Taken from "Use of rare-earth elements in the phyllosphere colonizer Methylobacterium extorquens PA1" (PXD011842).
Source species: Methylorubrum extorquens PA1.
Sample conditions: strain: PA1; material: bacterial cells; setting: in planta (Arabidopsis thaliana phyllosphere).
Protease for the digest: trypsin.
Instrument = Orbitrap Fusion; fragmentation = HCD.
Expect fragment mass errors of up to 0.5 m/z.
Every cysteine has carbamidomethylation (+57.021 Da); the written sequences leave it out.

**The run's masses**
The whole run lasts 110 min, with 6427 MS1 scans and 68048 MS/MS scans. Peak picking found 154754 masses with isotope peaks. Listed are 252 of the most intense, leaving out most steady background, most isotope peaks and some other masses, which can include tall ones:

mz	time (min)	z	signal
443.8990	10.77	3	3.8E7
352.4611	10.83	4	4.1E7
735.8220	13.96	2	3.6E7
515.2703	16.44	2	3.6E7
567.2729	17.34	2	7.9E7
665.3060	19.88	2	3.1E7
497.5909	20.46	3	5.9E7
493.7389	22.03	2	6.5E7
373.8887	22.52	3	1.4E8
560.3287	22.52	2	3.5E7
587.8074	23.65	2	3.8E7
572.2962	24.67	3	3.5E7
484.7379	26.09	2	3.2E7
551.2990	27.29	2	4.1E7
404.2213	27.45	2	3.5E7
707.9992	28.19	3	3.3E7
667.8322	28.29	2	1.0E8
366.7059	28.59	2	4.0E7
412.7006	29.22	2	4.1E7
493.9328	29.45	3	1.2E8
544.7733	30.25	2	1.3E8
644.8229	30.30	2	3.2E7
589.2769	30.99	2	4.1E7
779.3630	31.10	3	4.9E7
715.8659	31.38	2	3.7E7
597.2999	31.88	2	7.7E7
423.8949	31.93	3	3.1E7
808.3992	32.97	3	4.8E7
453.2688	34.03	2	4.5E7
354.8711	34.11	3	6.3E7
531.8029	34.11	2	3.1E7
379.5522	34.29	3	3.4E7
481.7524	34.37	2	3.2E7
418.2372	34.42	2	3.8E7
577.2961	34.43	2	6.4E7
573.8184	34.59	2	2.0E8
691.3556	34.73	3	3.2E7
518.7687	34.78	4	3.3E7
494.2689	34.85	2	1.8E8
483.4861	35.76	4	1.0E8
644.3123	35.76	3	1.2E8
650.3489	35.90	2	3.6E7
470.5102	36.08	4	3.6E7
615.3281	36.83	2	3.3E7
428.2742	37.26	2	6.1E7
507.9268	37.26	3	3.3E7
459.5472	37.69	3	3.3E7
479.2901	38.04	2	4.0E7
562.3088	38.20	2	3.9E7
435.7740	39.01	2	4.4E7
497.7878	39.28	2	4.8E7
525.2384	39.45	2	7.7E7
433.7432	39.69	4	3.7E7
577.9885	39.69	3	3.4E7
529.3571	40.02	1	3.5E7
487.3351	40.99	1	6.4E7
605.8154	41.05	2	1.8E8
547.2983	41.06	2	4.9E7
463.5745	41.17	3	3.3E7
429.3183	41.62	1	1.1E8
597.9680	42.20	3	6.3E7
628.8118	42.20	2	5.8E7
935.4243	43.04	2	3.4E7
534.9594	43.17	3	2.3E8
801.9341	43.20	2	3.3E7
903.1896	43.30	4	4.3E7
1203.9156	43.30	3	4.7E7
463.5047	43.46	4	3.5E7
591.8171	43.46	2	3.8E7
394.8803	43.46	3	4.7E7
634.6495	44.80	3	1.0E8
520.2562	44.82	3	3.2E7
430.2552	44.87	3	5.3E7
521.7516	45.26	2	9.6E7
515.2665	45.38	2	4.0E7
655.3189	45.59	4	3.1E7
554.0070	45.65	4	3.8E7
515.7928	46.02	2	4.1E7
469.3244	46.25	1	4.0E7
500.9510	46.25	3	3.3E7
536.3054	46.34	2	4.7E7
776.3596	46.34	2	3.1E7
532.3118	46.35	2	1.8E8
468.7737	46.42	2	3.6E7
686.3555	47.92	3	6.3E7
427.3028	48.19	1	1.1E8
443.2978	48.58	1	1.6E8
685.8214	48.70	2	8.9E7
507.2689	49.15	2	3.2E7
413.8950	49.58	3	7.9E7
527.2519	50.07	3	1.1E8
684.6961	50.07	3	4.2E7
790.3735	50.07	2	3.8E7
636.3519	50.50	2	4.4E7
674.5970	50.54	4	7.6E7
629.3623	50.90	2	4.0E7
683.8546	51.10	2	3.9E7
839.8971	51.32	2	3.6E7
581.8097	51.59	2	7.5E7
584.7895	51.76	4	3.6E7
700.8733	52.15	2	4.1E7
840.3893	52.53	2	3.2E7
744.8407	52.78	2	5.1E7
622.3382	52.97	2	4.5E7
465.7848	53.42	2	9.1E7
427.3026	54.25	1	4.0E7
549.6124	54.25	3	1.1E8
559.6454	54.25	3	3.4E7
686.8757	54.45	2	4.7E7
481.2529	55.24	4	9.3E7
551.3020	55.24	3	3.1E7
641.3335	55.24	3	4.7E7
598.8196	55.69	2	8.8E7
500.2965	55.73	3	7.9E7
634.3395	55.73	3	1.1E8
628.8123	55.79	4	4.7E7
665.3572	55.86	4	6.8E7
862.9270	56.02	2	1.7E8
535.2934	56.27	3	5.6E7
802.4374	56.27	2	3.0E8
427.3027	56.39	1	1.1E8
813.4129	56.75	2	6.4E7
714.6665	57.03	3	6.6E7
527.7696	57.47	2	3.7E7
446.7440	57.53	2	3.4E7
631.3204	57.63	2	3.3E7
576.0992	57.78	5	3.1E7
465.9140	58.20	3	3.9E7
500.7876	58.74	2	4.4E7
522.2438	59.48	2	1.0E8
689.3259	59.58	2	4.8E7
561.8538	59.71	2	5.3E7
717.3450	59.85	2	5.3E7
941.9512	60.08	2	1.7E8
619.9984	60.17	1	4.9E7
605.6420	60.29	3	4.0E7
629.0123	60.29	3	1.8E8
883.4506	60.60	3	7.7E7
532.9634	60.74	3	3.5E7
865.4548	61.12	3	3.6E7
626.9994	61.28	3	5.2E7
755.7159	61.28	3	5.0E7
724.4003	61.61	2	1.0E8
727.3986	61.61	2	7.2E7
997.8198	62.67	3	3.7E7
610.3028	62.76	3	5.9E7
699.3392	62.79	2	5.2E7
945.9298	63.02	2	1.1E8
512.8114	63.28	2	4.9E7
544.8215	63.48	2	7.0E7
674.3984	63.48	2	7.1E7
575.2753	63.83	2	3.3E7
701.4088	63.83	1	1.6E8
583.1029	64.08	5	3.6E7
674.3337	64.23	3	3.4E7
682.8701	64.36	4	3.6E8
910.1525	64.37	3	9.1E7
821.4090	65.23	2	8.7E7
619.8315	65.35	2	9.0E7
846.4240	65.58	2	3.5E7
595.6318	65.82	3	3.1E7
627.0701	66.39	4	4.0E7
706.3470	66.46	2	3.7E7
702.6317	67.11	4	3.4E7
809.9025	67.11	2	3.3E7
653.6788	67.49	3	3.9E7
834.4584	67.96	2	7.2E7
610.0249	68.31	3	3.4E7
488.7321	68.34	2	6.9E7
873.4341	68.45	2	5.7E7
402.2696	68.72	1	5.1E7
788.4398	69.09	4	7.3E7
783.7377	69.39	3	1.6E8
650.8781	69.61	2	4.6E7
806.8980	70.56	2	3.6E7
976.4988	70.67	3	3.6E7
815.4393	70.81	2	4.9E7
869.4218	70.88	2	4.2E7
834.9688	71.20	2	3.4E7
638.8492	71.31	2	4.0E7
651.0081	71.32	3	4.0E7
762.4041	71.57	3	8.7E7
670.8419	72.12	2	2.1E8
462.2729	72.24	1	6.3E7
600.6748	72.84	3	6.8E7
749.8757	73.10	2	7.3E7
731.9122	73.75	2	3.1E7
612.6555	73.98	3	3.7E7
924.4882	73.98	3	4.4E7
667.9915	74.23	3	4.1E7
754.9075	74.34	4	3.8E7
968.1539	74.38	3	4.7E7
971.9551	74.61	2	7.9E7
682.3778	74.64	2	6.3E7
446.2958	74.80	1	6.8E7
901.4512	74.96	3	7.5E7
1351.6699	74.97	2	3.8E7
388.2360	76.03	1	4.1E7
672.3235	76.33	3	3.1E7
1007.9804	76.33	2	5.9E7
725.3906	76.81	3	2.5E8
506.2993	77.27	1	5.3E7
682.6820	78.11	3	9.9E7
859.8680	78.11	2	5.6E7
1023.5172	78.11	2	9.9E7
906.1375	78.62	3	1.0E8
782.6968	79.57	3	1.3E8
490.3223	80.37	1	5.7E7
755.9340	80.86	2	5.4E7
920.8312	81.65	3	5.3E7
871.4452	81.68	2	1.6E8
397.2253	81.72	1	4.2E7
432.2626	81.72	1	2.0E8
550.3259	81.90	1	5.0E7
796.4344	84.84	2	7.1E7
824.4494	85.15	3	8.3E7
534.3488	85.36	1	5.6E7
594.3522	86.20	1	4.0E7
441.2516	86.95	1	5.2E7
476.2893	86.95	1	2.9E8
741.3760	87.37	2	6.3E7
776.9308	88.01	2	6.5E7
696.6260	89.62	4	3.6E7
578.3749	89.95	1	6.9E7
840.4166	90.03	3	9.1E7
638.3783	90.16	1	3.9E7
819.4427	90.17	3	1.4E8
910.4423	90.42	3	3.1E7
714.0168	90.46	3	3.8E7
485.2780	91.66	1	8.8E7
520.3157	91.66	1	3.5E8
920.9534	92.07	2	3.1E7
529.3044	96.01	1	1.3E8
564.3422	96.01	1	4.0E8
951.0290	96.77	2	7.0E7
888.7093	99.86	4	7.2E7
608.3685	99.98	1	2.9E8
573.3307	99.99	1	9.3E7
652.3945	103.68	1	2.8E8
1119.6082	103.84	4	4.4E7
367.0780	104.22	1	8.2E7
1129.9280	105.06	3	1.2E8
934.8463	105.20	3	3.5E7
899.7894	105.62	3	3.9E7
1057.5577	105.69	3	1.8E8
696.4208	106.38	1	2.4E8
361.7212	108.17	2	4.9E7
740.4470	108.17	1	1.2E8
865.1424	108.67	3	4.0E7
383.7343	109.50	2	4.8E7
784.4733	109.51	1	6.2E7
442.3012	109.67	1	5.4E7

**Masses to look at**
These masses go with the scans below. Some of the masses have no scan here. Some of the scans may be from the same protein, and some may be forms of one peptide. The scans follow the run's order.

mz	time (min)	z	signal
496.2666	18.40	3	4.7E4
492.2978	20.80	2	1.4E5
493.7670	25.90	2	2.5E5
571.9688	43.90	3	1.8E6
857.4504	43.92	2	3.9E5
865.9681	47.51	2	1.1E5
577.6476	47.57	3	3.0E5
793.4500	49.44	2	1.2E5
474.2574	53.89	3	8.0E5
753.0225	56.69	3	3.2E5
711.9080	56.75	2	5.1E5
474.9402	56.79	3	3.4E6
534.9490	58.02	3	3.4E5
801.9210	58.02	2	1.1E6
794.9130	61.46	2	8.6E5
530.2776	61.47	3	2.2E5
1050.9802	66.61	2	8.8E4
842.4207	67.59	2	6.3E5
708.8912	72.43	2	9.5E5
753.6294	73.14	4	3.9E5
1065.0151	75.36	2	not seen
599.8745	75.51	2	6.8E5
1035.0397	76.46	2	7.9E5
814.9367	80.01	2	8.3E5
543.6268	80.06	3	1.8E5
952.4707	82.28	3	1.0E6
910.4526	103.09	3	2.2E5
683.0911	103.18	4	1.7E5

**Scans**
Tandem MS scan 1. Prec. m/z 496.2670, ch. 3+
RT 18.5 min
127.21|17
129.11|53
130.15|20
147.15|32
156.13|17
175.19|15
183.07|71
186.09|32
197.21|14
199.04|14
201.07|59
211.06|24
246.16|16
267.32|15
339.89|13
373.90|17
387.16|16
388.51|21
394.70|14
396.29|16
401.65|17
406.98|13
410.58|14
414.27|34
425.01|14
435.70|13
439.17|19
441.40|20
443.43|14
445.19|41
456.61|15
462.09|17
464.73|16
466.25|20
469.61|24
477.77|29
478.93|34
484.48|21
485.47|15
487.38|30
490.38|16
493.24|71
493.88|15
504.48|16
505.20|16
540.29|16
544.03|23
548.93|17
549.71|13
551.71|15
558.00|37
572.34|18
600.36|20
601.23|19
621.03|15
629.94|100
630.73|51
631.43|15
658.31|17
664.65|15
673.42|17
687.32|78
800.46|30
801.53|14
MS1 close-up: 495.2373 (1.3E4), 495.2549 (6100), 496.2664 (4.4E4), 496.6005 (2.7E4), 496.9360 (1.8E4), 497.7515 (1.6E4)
Assignments:
- y1 +K, 147.15
- y2 +V, 246.16
- y4 +AQ, 445.19
- y9(2+), 464.73
- y10(2+) +G, 493.24
- y11(2+) +E, 558.00
- y13(2+) +GS, 629.94
- y1-18, 129.11
- b2-18, 211.06
- a2, 201.07
- y7 or b7, 687.32
- y8 or b8, 800.46
- precursor-18(3+), 490.38
Candidate: EVGSEGKLGGQAQVK, confident, 99%
Source protein: histidine kinase (KEC54_09565, A0AAX3WLS2, Methylorubrum extorquens)

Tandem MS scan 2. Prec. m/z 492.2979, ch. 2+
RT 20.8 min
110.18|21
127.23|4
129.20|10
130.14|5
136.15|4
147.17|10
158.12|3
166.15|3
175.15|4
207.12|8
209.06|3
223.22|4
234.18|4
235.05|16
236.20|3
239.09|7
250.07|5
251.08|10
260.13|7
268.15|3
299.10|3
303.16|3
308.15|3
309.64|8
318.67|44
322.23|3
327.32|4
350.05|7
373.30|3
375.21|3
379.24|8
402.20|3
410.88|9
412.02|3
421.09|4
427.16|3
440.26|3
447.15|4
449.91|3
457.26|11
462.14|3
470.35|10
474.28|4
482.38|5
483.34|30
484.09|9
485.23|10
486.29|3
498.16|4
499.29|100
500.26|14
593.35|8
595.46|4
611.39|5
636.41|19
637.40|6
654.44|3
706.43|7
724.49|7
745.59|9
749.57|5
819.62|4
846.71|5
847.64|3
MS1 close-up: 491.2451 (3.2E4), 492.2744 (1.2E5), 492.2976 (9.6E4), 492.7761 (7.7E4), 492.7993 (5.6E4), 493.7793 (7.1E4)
Assignments:
- y1 +K, 147.17
- y2 +L, 260.13
- y3 +I, 373.30
- y7, 745.59
- y8 +T, 846.71
- b2 +HT, 239.09
- b5 +AST, 498.16
- b6 +I, 611.39
- b7 +I, 724.49
- y1-18, 129.20
- b4-18, 379.24
- b6-18, 593.35
- b7-18, 706.43
- b8-18, 819.62
- a5, 470.35
- precursor-18(2+), 483.34
- y8 13C, 847.64
Candidate: HTASTIILK, confident, 99%
Source protein: histidine kinase (KEC54_09565, A0AAX3WLS2, Methylorubrum extorquens)

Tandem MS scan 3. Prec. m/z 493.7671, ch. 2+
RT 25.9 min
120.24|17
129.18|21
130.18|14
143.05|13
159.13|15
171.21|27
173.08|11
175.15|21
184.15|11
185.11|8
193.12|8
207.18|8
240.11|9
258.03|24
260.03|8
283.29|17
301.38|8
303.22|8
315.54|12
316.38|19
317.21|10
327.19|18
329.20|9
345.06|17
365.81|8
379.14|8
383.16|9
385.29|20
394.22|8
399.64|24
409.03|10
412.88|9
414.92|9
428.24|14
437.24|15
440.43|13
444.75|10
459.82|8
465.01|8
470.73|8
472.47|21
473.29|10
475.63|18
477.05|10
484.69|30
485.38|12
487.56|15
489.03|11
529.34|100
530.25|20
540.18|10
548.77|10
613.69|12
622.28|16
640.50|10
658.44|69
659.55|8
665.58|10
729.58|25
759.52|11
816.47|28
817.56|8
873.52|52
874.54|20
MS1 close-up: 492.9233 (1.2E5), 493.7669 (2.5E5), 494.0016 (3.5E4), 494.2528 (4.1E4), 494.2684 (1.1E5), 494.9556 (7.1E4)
Assignments:
- y1 +R, 175.15
- y3 +PL, 385.29
- y4 +S, 472.47
- y5 +G, 529.34
- y6 +E, 658.44
- y7 +A, 729.58
- y8 +S, 816.47
- y9 +G, 873.52
- y9(2+), 437.24
- b2 +IG, 171.21
- b4 +SA, 329.20
- b3-18, 240.11
- precursor-18(2+), 484.69
- y5 13C, 530.25
- y6 13C, 659.55
- y8 13C, 817.56
- y9 13C, 874.54
Candidate: IGSAEGSPLR, confident, 99%
Source protein: histidine kinase (KEC54_09565, A0AAX3WLS2, Methylorubrum extorquens)

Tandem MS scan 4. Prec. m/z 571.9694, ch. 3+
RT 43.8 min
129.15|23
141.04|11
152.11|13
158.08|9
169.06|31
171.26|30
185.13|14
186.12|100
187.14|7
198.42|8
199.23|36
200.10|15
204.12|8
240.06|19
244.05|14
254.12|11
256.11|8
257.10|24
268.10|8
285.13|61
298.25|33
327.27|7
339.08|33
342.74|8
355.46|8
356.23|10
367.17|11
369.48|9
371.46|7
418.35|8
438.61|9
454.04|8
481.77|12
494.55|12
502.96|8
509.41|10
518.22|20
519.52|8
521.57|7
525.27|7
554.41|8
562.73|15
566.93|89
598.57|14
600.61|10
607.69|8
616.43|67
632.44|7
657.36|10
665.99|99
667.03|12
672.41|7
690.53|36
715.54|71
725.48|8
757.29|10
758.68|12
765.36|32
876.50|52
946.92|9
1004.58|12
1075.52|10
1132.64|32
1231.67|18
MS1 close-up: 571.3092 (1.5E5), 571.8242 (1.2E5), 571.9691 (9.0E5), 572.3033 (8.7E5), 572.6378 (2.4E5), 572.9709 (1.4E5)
Assignments:
- y2 +GK, 204.12
- y5 +EGK, 518.22
- y7 +GD, 690.53
- y8 +W, 876.50
- y9 +Q, 1004.58
- y9(2+), 502.96
- y10 +A, 1075.52
- y11 +G, 1132.64
- y11(2+), 566.93
- y12 +V, 1231.67
- y12(2+), 616.43
- y13(2+) +V, 665.99
- y14(2+) +V, 715.54
- y15(2+) +V, 765.36
- b2 +AN, 186.12
- b3 +V, 285.13
- y1-18, 129.15
- y7-18, 672.41
- b3-17, 268.10
- b4-17, 367.17
- a2, 158.08
- a6, 554.41
Candidate: ANVVVVGAQWGDEGKGK, confident, 99%
Source protein: Adenylosuccinate synthetase (purA, B7L289, Methylorubrum extorquens)

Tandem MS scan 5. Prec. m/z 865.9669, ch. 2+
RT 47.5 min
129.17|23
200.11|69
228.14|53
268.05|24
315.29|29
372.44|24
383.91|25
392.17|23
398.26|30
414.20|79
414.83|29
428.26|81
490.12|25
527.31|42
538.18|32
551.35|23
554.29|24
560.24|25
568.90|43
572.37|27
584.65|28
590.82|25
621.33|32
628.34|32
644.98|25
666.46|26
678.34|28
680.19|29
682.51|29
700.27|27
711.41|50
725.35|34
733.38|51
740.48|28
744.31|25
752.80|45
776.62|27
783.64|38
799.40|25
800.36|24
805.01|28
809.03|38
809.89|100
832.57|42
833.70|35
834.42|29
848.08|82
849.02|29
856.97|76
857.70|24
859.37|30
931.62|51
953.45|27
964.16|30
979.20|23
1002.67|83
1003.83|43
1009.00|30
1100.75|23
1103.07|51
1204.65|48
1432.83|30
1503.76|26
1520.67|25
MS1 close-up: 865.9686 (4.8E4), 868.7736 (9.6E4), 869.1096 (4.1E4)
Assignments:
- y8, 832.57
- y9 +V, 931.62
- y10 +A, 1002.67
- y12 +TT, 1204.65
- y14 +EV, 1432.83
- y15 +A, 1503.76
- y16(2+) +I, 809.03
- b2 +NI, 228.14
- b4 +AE, 428.26
- b5 +V, 527.31
- b6 +T, 628.34
- y1-18, 129.17
- y5-18, 572.37
- b7-18, 711.41
- b10-17, 953.45
- a2, 200.11
- precursor-18(2+), 856.97
- y10 13C, 1003.83
Candidate: NIAEVTTAVANGDLSKK, confident, 99%
Source protein: histidine kinase (KEC54_09565, A0AAX3WLS2, Methylorubrum extorquens)

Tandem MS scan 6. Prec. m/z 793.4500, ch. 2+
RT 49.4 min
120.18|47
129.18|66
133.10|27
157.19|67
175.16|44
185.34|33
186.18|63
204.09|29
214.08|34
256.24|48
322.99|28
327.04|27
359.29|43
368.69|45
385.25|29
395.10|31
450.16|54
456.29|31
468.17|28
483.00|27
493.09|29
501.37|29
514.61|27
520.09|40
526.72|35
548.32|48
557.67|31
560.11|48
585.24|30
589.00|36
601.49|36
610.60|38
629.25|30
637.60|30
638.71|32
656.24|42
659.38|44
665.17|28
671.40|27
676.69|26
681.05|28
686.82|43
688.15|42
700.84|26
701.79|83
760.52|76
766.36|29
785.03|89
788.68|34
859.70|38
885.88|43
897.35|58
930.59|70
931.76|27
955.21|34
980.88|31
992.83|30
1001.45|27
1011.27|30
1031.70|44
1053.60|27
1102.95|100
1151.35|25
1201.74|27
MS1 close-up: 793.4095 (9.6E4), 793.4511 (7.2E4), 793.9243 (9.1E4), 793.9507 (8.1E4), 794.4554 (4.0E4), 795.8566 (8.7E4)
Assignments:
- y1 +R, 175.16
- y3 +LA, 359.29
- y6 +KGD, 659.38
- y7 +T, 760.52
- y8 +V, 859.70
- y9 +A, 930.59
- y10 +T, 1031.70
- y12 +VA, 1201.74
- y12(2+), 601.49
- b3 +AIA, 256.24
- b4 +E, 385.25
- a2, 157.19
- y9 13C, 931.76
Candidate: AIAEVATAVTKGDLAR, confident, 99%
Source protein: histidine kinase (KEC54_09565, A0AAX3WLS2, Methylorubrum extorquens)

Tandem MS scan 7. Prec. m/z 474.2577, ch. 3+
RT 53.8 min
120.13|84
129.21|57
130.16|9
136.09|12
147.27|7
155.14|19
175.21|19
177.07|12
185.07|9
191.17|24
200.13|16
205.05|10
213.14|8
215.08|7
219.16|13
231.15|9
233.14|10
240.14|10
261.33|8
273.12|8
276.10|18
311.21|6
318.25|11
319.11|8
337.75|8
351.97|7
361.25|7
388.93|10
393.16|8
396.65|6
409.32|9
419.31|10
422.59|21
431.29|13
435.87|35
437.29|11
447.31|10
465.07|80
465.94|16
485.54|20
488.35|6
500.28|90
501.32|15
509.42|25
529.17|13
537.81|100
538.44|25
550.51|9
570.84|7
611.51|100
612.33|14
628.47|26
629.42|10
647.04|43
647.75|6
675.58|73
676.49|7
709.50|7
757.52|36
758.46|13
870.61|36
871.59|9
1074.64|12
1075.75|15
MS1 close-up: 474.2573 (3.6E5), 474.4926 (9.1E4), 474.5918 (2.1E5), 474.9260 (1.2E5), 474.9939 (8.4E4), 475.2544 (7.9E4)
Assignments:
- y1 +R, 175.21
- y4 +PVE, 500.28
- y5 +K, 628.47
- y6 +E, 757.52
- y7 +L, 870.61
- y7(2+), 435.87
- y8(2+) +F, 509.42
- y9 +G, 1074.64
- y9(2+), 537.81
- y10(2+) +F, 611.51
- y11(2+) +A, 647.04
- y12(2+) +G, 675.58
- b2 +AG, 129.21
- b3 +A, 200.13
- b6(2+) +FGF, 276.10
- b11-18(2+), 550.51
- imm F, 120.13
- y4 13C, 501.32
- y5 13C, 629.42
- y6 13C, 758.46
- y7 13C, 871.59
Candidate: AGAFGFLEKPVER, confident, 99%
Source protein: histidine kinase (KEC54_09565, A0AAX3WLS2, Methylorubrum extorquens)

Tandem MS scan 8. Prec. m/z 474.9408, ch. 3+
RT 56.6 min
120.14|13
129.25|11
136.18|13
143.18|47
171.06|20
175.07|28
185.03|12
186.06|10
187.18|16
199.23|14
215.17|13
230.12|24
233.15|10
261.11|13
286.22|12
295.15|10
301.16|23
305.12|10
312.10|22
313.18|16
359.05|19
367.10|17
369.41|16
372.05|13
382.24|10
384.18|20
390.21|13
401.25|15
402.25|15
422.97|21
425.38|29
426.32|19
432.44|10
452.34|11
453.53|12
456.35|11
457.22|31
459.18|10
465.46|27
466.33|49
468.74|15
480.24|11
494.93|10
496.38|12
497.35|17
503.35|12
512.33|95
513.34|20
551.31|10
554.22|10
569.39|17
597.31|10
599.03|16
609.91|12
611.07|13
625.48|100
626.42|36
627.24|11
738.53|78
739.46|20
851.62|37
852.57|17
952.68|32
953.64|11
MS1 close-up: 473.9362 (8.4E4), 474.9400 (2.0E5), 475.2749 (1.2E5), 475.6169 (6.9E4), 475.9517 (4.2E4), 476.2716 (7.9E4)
Assignments:
- y1 +R, 175.07
- y2 +H, 312.10
- y3 +L, 425.38
- y4 +S, 512.33
- y5 +L, 625.48
- y6 +I, 738.53
- y7 +L, 851.62
- y8 +T, 952.68
- y10(2+) +NA, 569.39
- b3 +VAD, 286.22
- b9(2+), 456.35
- b4-18, 382.24
- a2, 143.18
- y4 13C, 513.34
- y5 13C, 626.42
- y6 13C, 739.46
- y7 13C, 852.57
- y8 13C, 953.64
Candidate: VADNATLILSLHR, confident, 99%
Source protein: Adenylosuccinate synthetase (purA, B7L289, Methylorubrum extorquens)

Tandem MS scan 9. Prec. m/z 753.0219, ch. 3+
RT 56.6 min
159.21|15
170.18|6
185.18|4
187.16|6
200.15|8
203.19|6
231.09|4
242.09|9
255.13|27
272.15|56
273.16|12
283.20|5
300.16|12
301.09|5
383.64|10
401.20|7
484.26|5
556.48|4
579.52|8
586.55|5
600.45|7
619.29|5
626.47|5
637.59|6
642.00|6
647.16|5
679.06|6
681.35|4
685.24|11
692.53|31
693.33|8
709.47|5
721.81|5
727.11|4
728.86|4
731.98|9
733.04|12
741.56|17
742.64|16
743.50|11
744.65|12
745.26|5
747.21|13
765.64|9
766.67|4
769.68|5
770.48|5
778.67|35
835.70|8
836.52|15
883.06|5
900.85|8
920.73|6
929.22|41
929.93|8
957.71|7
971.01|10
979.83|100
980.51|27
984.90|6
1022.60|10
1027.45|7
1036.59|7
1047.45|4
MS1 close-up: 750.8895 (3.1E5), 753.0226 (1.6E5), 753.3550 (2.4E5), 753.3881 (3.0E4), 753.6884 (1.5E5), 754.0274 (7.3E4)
Assignments:
- y6, 765.64
- y9(2+) +NYD, 579.52
- y11(2+) +PE, 692.53
- y13(2+) +AT, 778.67
- y14(2+) +D, 835.70
- y15(2+) +E, 900.85
- y16(2+) +G, 929.22
- y17(2+) +T, 979.83
- b2 +WL, 300.16
- b3 +T, 401.20
- a2, 272.15
- imm W, 159.21
- y6 13C, 766.67
Candidate: WLTGEDATPENYDTAVYRR, confident, 99%
Source protein: FAD assembly factor SdhE (KEC54_23345, A0AAX3WCT3, Methylorubrum extorquens)

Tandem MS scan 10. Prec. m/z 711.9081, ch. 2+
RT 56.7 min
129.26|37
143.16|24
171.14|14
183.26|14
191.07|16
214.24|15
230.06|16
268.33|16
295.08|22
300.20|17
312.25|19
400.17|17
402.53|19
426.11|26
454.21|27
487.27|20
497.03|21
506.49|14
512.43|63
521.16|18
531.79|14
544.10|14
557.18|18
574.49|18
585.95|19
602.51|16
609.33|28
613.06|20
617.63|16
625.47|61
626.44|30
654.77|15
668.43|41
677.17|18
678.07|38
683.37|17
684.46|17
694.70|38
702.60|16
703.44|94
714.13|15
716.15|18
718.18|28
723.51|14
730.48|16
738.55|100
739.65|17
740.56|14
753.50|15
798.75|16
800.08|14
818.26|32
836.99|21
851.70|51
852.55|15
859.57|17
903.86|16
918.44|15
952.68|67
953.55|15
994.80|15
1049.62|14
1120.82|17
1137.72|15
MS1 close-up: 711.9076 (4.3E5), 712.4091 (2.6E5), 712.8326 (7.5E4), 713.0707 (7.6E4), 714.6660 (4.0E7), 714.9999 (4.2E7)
Same neutral mass as scan 8, in a different charge state and at about the same time. Shared peaks include that scan's y2, y4, y5, y6, y7 and y8.
Assignments:
- y2 +HR, 312.25
- y4 +SL, 512.43
- y5 +L, 625.47
- y6 +I, 738.55
- y7 +L, 851.70
- y8 +T, 952.68
- y10 +NA, 1137.72
- b2 +VA, 171.14
- b4 +DN, 400.17
- b5-17, 454.21
- b7-17, 668.43
- a2, 143.16
- y5 13C, 626.44
- y6 13C, 739.65
- y7 13C, 852.55
- y8 13C, 953.55
Candidate: VADNATLILSLHR, confident, 99%
Source protein: Adenylosuccinate synthetase (purA, B7L289, Methylorubrum extorquens)

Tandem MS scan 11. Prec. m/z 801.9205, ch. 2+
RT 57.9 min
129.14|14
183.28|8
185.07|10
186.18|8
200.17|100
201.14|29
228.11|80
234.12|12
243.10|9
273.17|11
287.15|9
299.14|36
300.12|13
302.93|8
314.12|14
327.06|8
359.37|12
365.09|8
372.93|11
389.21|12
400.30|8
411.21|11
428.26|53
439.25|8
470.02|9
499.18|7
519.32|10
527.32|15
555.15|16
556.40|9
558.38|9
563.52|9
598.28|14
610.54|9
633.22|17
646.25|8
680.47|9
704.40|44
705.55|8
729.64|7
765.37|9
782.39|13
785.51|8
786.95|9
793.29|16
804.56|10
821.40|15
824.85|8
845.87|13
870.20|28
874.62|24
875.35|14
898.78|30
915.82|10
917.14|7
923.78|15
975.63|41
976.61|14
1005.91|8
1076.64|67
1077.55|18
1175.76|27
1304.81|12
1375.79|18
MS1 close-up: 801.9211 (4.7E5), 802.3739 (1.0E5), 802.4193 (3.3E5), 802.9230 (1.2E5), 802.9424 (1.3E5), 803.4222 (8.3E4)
Against scan 5, the neutral mass is about 128.09 Da lighter. The peaks in common include that scan's b2, b4 and b5. Shifted by that mass: that scan's y8 to 704.40 (y7 here), y10 to 874.62 (y9 here), y12 to 1076.64 (y11 here), y14 to 1304.81 (y13 here), y15 to 1375.79 (y14 here).
Assignments:
- y2 +SK, 234.12
- y5 +GDL, 519.32
- y6 +N, 633.22
- y7 +A, 704.40
- y9 +AV, 874.62
- y10 +T, 975.63
- y11 +T, 1076.64
- y12 +V, 1175.76
- y13 +E, 1304.81
- y14 +A, 1375.79
- b2 +NI, 228.11
- b3 +A, 299.14
- b4 +E, 428.26
- b5 +V, 527.32
- b7 +TT, 729.64
- y1-18, 129.14
- y8-18, 785.51
- b4-17, 411.21
- b6-18, 610.54
- b8-18, 782.39
- a2, 200.17
- a4, 400.30
- a5, 499.18
- precursor-18(2+), 793.29
- y7 13C, 705.55
- y10 13C, 976.61
- y11 13C, 1077.55
Candidate: NIAEVTTAVANGDLSK, confident, 99%
Source protein: histidine kinase (KEC54_09565, A0AAX3WLS2, Methylorubrum extorquens)

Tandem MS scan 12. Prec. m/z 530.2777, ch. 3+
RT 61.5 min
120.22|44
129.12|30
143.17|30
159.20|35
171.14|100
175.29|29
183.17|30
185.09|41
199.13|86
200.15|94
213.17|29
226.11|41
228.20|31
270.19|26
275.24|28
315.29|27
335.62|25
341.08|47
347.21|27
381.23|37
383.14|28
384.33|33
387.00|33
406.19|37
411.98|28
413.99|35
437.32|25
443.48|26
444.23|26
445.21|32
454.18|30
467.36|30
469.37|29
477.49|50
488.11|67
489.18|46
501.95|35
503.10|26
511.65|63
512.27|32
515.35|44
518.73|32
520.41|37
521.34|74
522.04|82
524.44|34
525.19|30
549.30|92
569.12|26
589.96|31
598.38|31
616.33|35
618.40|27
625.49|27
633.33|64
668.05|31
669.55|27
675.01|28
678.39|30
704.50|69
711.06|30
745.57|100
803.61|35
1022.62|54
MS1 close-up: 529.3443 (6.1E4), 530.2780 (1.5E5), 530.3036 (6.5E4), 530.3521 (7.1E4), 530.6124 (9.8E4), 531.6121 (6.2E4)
Assignments:
- y3 +LSK, 347.21
- y6 +NGD, 633.33
- y7 +A, 704.50
- y8 +V, 803.61
- y10(2+) +TA, 488.11
- b2 +NI, 228.20
- b9(2+), 443.48
- b14(2+), 678.39
- y1-18, 129.12
- y4-18, 444.23
- b14-18(2+), 669.55
- a2, 200.15
- precursor-18(3+), 524.44
Candidate: NIADVTTAVANGDLSK, confident, 98%
Source protein: histidine kinase (KEC54_09565, A0AAX3WLS2, Methylorubrum extorquens)

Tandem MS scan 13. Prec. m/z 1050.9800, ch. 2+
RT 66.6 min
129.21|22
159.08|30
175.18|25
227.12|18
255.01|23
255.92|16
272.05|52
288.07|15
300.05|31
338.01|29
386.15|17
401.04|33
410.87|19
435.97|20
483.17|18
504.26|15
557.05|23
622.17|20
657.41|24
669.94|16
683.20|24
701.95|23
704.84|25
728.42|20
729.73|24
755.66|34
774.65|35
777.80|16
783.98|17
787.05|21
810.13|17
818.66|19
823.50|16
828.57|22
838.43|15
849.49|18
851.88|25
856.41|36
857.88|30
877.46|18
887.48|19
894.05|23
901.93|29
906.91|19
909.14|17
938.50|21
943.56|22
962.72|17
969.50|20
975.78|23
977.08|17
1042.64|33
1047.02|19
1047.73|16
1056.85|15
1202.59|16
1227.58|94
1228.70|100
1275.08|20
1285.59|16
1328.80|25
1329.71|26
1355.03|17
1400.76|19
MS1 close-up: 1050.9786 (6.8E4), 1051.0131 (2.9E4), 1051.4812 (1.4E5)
Assignments:
- y1 +R, 175.18
- y2 +Y, 338.01
- y7, 887.48
- y10 +PEN, 1227.58
- b2 +WL, 300.05
- b3 +T, 401.04
- b8-18, 856.41
- a2, 272.05
Candidate: WLTGEDATPENYDTAVYR, probable, 90%
Source protein: FAD assembly factor SdhE (KEC54_23345, A0AAX3WCT3, Methylorubrum extorquens)

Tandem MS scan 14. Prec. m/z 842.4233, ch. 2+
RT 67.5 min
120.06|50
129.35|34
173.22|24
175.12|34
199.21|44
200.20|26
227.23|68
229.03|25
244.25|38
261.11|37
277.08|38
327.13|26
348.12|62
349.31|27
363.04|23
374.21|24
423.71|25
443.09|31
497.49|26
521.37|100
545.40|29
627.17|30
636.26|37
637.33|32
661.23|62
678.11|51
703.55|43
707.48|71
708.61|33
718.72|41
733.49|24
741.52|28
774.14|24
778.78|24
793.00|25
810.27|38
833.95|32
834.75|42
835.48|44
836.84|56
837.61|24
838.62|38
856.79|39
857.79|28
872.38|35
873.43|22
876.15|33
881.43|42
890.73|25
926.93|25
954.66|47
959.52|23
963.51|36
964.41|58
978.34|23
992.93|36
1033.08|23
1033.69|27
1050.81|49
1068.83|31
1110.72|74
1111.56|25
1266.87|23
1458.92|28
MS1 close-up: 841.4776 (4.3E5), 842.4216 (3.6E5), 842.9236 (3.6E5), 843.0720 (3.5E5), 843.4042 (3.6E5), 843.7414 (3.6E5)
Assignments:
- y1 +R, 175.12
- y5, 521.37
- y6 +D, 636.26
- y7 +A, 707.48
- y8 +Q, 835.48
- y9 +Q, 963.51
- y10 +F, 1110.72
- b2 +II, 227.23
- b3 +F, 374.21
- b6-18, 703.55
- b8-18, 959.52
- a2, 199.21
- imm F, 120.06
- y7 13C, 708.61
- y10 13C, 1111.56
Candidate: IIFEAFQQADGTTSR, confident, 99%
Source protein: histidine kinase (KEC54_09565, A0AAX3WLS2, Methylorubrum extorquens)

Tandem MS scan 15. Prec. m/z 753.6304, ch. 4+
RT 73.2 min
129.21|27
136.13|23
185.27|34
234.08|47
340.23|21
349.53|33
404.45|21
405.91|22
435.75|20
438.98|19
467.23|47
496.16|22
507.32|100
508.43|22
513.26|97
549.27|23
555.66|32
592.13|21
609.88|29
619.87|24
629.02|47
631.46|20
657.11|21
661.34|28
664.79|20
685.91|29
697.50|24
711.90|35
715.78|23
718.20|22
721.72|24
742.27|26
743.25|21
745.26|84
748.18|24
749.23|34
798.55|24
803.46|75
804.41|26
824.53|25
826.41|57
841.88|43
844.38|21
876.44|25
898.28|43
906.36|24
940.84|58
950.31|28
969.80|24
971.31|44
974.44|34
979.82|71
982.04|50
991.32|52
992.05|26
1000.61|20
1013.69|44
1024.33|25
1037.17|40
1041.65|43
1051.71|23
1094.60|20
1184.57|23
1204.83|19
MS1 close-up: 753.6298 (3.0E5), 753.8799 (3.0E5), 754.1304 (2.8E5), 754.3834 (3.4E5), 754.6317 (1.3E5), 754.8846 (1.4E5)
Assignments:
- y5, 631.46
- y7 +GD, 803.46
- y9 +PL, 1013.69
- y9(2+), 507.32
- y16(2+), 841.88
- y17(2+) +I, 898.28
- y18(2+) +Y, 979.82
- y19(2+) +D, 1037.17
- b5, 513.26
- b7 +PS, 697.50
- b7(2+), 349.53
- b8 +E, 826.41
- b17(2+), 906.36
- y11-17, 1184.57
- b5-17, 496.16
- imm Y, 136.13
- y7 13C, 804.41
Candidate: RAGIDPSEIDYINAHGTSTPLGDELELK, probable, 90%
Source protein: 3-oxoacyl-[acyl-carrier-protein] synthase 2 (fabF, A0AAX3WIU5, Methylorubrum extorquens)

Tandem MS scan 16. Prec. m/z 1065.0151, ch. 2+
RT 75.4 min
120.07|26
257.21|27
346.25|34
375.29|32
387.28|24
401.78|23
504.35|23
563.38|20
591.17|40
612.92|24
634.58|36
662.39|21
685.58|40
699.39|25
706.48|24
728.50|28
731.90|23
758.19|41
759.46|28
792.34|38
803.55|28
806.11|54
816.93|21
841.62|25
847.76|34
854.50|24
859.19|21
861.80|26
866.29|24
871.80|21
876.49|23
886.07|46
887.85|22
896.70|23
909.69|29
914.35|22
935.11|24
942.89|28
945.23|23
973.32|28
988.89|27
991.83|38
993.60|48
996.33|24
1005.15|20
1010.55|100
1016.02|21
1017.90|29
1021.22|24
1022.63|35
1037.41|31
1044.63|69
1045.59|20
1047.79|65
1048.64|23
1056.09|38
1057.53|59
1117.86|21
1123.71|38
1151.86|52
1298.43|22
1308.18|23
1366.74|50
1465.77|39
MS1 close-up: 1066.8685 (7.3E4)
Assignments:
- y3 +VTR, 375.29
- y4 +E, 504.35
- y5 +S, 591.17
- y6 +A, 662.39
- y9 +NSF, 1010.55
- y10 +L, 1123.71
- y12 +DQ, 1366.74
- y13 +V, 1465.77
- precursor-18(2+), 1056.09
- imm F, 120.07
Candidate: STINTM[Oxidation]VDQLNSFASEVTR, confident, 99%
Source protein: histidine kinase (KEC54_09565, A0AAX3WLS2, Methylorubrum extorquens)

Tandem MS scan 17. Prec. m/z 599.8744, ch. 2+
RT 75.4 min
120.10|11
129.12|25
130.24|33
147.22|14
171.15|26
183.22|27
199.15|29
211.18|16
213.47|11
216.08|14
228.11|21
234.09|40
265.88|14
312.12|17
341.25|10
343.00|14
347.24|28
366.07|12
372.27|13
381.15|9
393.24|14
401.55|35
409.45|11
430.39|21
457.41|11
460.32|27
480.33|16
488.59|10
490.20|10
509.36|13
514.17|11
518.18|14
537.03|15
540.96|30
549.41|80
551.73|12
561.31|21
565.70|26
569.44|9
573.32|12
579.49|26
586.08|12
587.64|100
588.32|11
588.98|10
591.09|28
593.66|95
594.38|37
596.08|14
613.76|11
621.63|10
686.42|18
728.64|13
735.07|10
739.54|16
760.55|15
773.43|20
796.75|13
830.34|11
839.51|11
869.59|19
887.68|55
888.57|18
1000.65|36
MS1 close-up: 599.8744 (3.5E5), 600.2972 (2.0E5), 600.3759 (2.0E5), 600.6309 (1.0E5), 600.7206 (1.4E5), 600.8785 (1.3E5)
Assignments:
- y1 +K, 147.22
- y2 +S, 234.09
- y3 +L, 347.24
- y4 +I, 460.32
- y5 +L, 573.32
- y6 +L, 686.42
- y7 +S, 773.43
- y8 +N, 887.68
- y9 +L, 1000.65
- y10(2+) +P, 549.41
- b2 +TP, 199.15
- b3 +L, 312.12
- b7, 739.54
- y1-18, 129.12
- y8-18, 869.59
- a2, 171.15
- precursor-18(2+), 591.09
- y8 13C, 888.57
Candidate: TPLNSLLILSK, confident, 99%
Source protein: histidine kinase (KEC54_09565, A0AAX3WLS2, Methylorubrum extorquens)

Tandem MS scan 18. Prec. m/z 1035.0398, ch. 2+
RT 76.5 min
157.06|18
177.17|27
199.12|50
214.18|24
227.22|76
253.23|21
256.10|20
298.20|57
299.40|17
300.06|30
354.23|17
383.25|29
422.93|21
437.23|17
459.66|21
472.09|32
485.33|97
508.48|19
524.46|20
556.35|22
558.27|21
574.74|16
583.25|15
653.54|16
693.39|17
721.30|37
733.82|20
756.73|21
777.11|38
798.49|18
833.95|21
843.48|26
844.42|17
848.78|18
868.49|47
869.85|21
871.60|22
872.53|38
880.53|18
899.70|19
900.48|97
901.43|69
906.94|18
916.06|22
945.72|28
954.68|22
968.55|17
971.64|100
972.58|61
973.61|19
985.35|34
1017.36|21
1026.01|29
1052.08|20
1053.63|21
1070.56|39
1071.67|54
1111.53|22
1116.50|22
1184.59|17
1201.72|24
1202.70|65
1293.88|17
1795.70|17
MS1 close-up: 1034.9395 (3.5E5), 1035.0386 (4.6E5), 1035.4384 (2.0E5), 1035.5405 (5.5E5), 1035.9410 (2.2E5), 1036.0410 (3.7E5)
Assignments:
- y4, 485.33
- y5 +A, 556.35
- y8 +GTE, 843.48
- y9 +G, 900.48
- y10 +A, 971.64
- y11 +V, 1070.56
- y12 +M, 1201.72
- b2 +LI, 227.22
- b3 +A, 298.20
- b6 +LGD, 583.25
- b9 +ADV, 868.49
- y1-18, 157.06
- y11-17, 1053.63
- y12-17, 1184.59
- a2, 199.12
- a4, 383.25
- precursor-18(2+), 1026.01
- y8 13C, 844.42
- y9 13C, 901.43
- y10 13C, 972.58
Candidate: LIALGDADVMVAGGTEAPVNR, confident, 99%
Source protein: 3-oxoacyl-[acyl-carrier-protein] synthase 2 (fabF, A0AAX3WIU5, Methylorubrum extorquens)

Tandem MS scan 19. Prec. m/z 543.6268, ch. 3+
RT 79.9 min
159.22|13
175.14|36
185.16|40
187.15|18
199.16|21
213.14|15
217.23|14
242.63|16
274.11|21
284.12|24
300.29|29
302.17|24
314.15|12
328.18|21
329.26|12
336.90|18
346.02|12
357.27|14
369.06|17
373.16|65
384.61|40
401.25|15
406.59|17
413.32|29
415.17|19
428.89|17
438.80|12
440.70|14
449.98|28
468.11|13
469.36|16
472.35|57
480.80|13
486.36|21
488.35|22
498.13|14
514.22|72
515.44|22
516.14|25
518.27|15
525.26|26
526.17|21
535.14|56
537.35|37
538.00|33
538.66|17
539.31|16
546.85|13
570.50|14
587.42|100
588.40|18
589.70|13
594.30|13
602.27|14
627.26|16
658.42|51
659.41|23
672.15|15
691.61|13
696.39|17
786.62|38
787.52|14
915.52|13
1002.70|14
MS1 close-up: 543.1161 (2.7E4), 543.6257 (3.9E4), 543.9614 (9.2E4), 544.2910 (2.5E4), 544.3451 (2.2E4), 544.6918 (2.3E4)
Assignments:
- y1 +R, 175.14
- y2 +V, 274.11
- y3 +V, 373.16
- y4 +V, 472.35
- y5 +D, 587.42
- y6 +A, 658.42
- y7 +Q, 786.62
- y8 +E, 915.52
- y9 +S, 1002.70
- b2 +IV, 213.14
- b3 +D, 328.18
- b4 +W, 514.22
- b5 +L, 627.26
- b6-18, 696.39
- a2, 185.16
- a3, 300.29
- b8(2+) or a4, 486.36
- b10-18(2+) or y5-17, 570.50
- precursor-18(3+), 538.00
- imm W, 159.22
- y5 13C, 588.40
- y6 13C, 659.41
- y7 13C, 787.52
Candidate: IVDWLSEQADVVVR, confident, 99%
Source protein: Adenylosuccinate synthetase (purA, B7L289, Methylorubrum extorquens)

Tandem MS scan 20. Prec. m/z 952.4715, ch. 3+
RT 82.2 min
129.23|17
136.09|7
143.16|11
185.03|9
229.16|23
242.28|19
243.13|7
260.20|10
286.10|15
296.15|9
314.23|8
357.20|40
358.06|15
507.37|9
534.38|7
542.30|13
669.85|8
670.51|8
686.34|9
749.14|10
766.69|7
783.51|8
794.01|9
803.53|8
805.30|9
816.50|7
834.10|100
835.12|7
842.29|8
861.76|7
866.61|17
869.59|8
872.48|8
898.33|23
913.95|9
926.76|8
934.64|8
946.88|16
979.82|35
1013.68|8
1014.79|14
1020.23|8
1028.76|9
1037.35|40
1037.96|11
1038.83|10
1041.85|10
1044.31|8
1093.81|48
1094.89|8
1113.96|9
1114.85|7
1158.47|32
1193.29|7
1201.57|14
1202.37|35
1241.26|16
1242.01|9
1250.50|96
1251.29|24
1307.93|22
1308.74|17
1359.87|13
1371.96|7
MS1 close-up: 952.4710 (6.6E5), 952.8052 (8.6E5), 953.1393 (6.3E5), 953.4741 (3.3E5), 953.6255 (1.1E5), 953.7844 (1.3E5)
Compared with scan 15, the neutral mass is about 156.10 Da lighter. Recurring here: that scan's y7, y9, y9(2+), y18(2+) and y19(2+). Shifted by that mass: that scan's b5 to 357.20 (b4 here), b8 to 670.51 (b7 here).
Assignments:
- y2 +LK, 260.20
- y7, 803.53
- y9 +PL, 1013.68
- y9(2+), 507.37
- y18(2+), 979.82
- y19(2+) +D, 1037.35
- y20(2+) +I, 1093.81
- y21(2+) +E, 1158.47
- y23(2+) +PS, 1250.50
- y23(3+), 834.10
- y24(2+) +D, 1307.93
- y24(3+), 872.48
- b2 +AG, 129.23
- b3 +I, 242.28
- b4 +D, 357.20
- b7 +PSE, 670.51
- b8 +I, 783.51
- y23-18(2+), 1241.26
- b14(2+) or y14(2+), 749.14
- y17(2+) or b9, 898.33
- y11 or y22(2+), 1201.57
- y13 or b13, 1359.87
- precursor-18(3+), 946.88
- imm Y, 136.09
Candidate: AGIDPSEIDYINAHGTSTPLGDELELK, confident, 99%
Source protein: 3-oxoacyl-[acyl-carrier-protein] synthase 2 (fabF, A0AAX3WIU5, Methylorubrum extorquens)

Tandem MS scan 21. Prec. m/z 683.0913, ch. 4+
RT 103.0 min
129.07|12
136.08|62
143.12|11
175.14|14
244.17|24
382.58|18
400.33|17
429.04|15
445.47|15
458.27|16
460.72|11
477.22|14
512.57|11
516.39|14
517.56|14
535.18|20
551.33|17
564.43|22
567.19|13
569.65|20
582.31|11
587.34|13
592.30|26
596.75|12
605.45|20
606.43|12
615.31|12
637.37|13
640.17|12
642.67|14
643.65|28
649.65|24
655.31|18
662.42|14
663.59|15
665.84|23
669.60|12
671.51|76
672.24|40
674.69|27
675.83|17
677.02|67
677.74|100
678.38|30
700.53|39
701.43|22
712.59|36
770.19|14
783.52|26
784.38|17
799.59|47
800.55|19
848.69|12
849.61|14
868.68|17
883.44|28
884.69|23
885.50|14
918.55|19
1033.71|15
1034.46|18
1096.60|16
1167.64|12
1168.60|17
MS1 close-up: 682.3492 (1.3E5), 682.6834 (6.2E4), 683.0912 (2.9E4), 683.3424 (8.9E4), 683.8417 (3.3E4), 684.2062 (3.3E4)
Assignments:
- y2 +PK, 244.17
- y7, 868.68
- y9 +LD, 1096.60
- y10 +A, 1167.64
- y12(2+) +GQ, 677.02
- y13(2+) +A, 712.59
- y15(2+) +AA, 783.52
- y17(2+) +AM, 884.69
- y19(3+) +VY, 677.74
- b5, 587.34
- b6 +I, 700.53
- b7 +V, 799.59
- b7(2+), 400.33
- b9 +YA, 1033.71
- imm Y, 136.08
- b6 13C, 701.43
- b7 13C, 800.55
Candidate: KVDPFIVYAMAAAGQALDDADWHPK, confident, 99%
Source protein: 3-oxoacyl-[acyl-carrier-protein] synthase 2 (fabF, A0AAX3WIU5, Methylorubrum extorquens)

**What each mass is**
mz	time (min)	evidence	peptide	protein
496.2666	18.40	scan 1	EVGSEGKLGGQAQVK	histidine kinase (A0AAX3WLS2)
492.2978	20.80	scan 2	HTASTIILK	histidine kinase (A0AAX3WLS2)
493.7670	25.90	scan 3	IGSAEGSPLR	histidine kinase (A0AAX3WLS2)
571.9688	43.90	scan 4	ANVVVVGAQWGDEGKGK	purA
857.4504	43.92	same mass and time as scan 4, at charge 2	ANVVVVGAQWGDEGKGK	purA
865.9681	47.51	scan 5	NIAEVTTAVANGDLSKK	histidine kinase (A0AAX3WLS2)
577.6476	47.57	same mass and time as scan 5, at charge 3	NIAEVTTAVANGDLSKK	histidine kinase (A0AAX3WLS2)
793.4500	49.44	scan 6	AIAEVATAVTKGDLAR	histidine kinase (A0AAX3WLS2)
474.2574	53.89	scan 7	AGAFGFLEKPVER	histidine kinase (A0AAX3WLS2)
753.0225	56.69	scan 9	WLTGEDATPENYDTAVYRR	FAD assembly factor SdhE (A0AAX3WCT3)
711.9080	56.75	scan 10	VADNATLILSLHR	purA
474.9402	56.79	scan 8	VADNATLILSLHR	purA
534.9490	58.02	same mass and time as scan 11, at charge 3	NIAEVTTAVANGDLSK	histidine kinase (A0AAX3WLS2)
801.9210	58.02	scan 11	NIAEVTTAVANGDLSK	histidine kinase (A0AAX3WLS2)
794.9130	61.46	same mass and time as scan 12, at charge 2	NIADVTTAVANGDLSK	histidine kinase (A0AAX3WLS2)
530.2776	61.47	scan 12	NIADVTTAVANGDLSK	histidine kinase (A0AAX3WLS2)
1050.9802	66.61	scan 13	WLTGEDATPENYDTAVYR	FAD assembly factor SdhE (A0AAX3WCT3)
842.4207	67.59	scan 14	IIFEAFQQADGTTSR	histidine kinase (A0AAX3WLS2)
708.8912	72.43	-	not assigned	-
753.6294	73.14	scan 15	RAGIDPSEIDYINAHGTSTPLGDELELK	fabF
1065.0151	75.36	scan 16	STINTM[Oxidation]VDQLNSFASEVTR	histidine kinase (A0AAX3WLS2)
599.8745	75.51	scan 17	TPLNSLLILSK	histidine kinase (A0AAX3WLS2)
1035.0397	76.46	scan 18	LIALGDADVMVAGGTEAPVNR	fabF
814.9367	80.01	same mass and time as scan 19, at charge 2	IVDWLSEQADVVVR	purA
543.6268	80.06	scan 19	IVDWLSEQADVVVR	purA
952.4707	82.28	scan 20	AGIDPSEIDYINAHGTSTPLGDELELK	fabF
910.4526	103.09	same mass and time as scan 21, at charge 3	KVDPFIVYAMAAAGQALDDADWHPK	fabF
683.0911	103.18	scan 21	KVDPFIVYAMAAAGQALDDADWHPK	fabF

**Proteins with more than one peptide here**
- Scans 1, 2, 3, 5, 6, 7, 11, 12, 14, 16 and 17: 11 peptides of histidine kinase (KEC54_09565, A0AAX3WLS2, Methylorubrum extorquens). These scans cover residues 161-175, 201-217, 231-249, 477-492, 937-952, 1261-1271, 1391-1400, 1424-1438, 1619-1631 and 1744-1752 of its 1937 residues.
- Scans 4, 8, 10 and 19: 3 peptides of Adenylosuccinate synthetase (purA, B7L289, Methylorubrum extorquens). These scans cover residues 2-32 and 100-112 of its 430 residues.
- Scans 9 and 13: 2 peptides of FAD assembly factor SdhE (KEC54_23345, A0AAX3WCT3, Methylorubrum extorquens). These scans cover residues 67-85 of its 98 residues.
- Scans 15, 18, 20 and 21: 4 peptides of 3-oxoacyl-[acyl-carrier-protein] synthase 2 (fabF, A0AAX3WIU5, Methylorubrum extorquens). These scans cover residues 75-99, 183-203 and 297-324 of its 420 residues.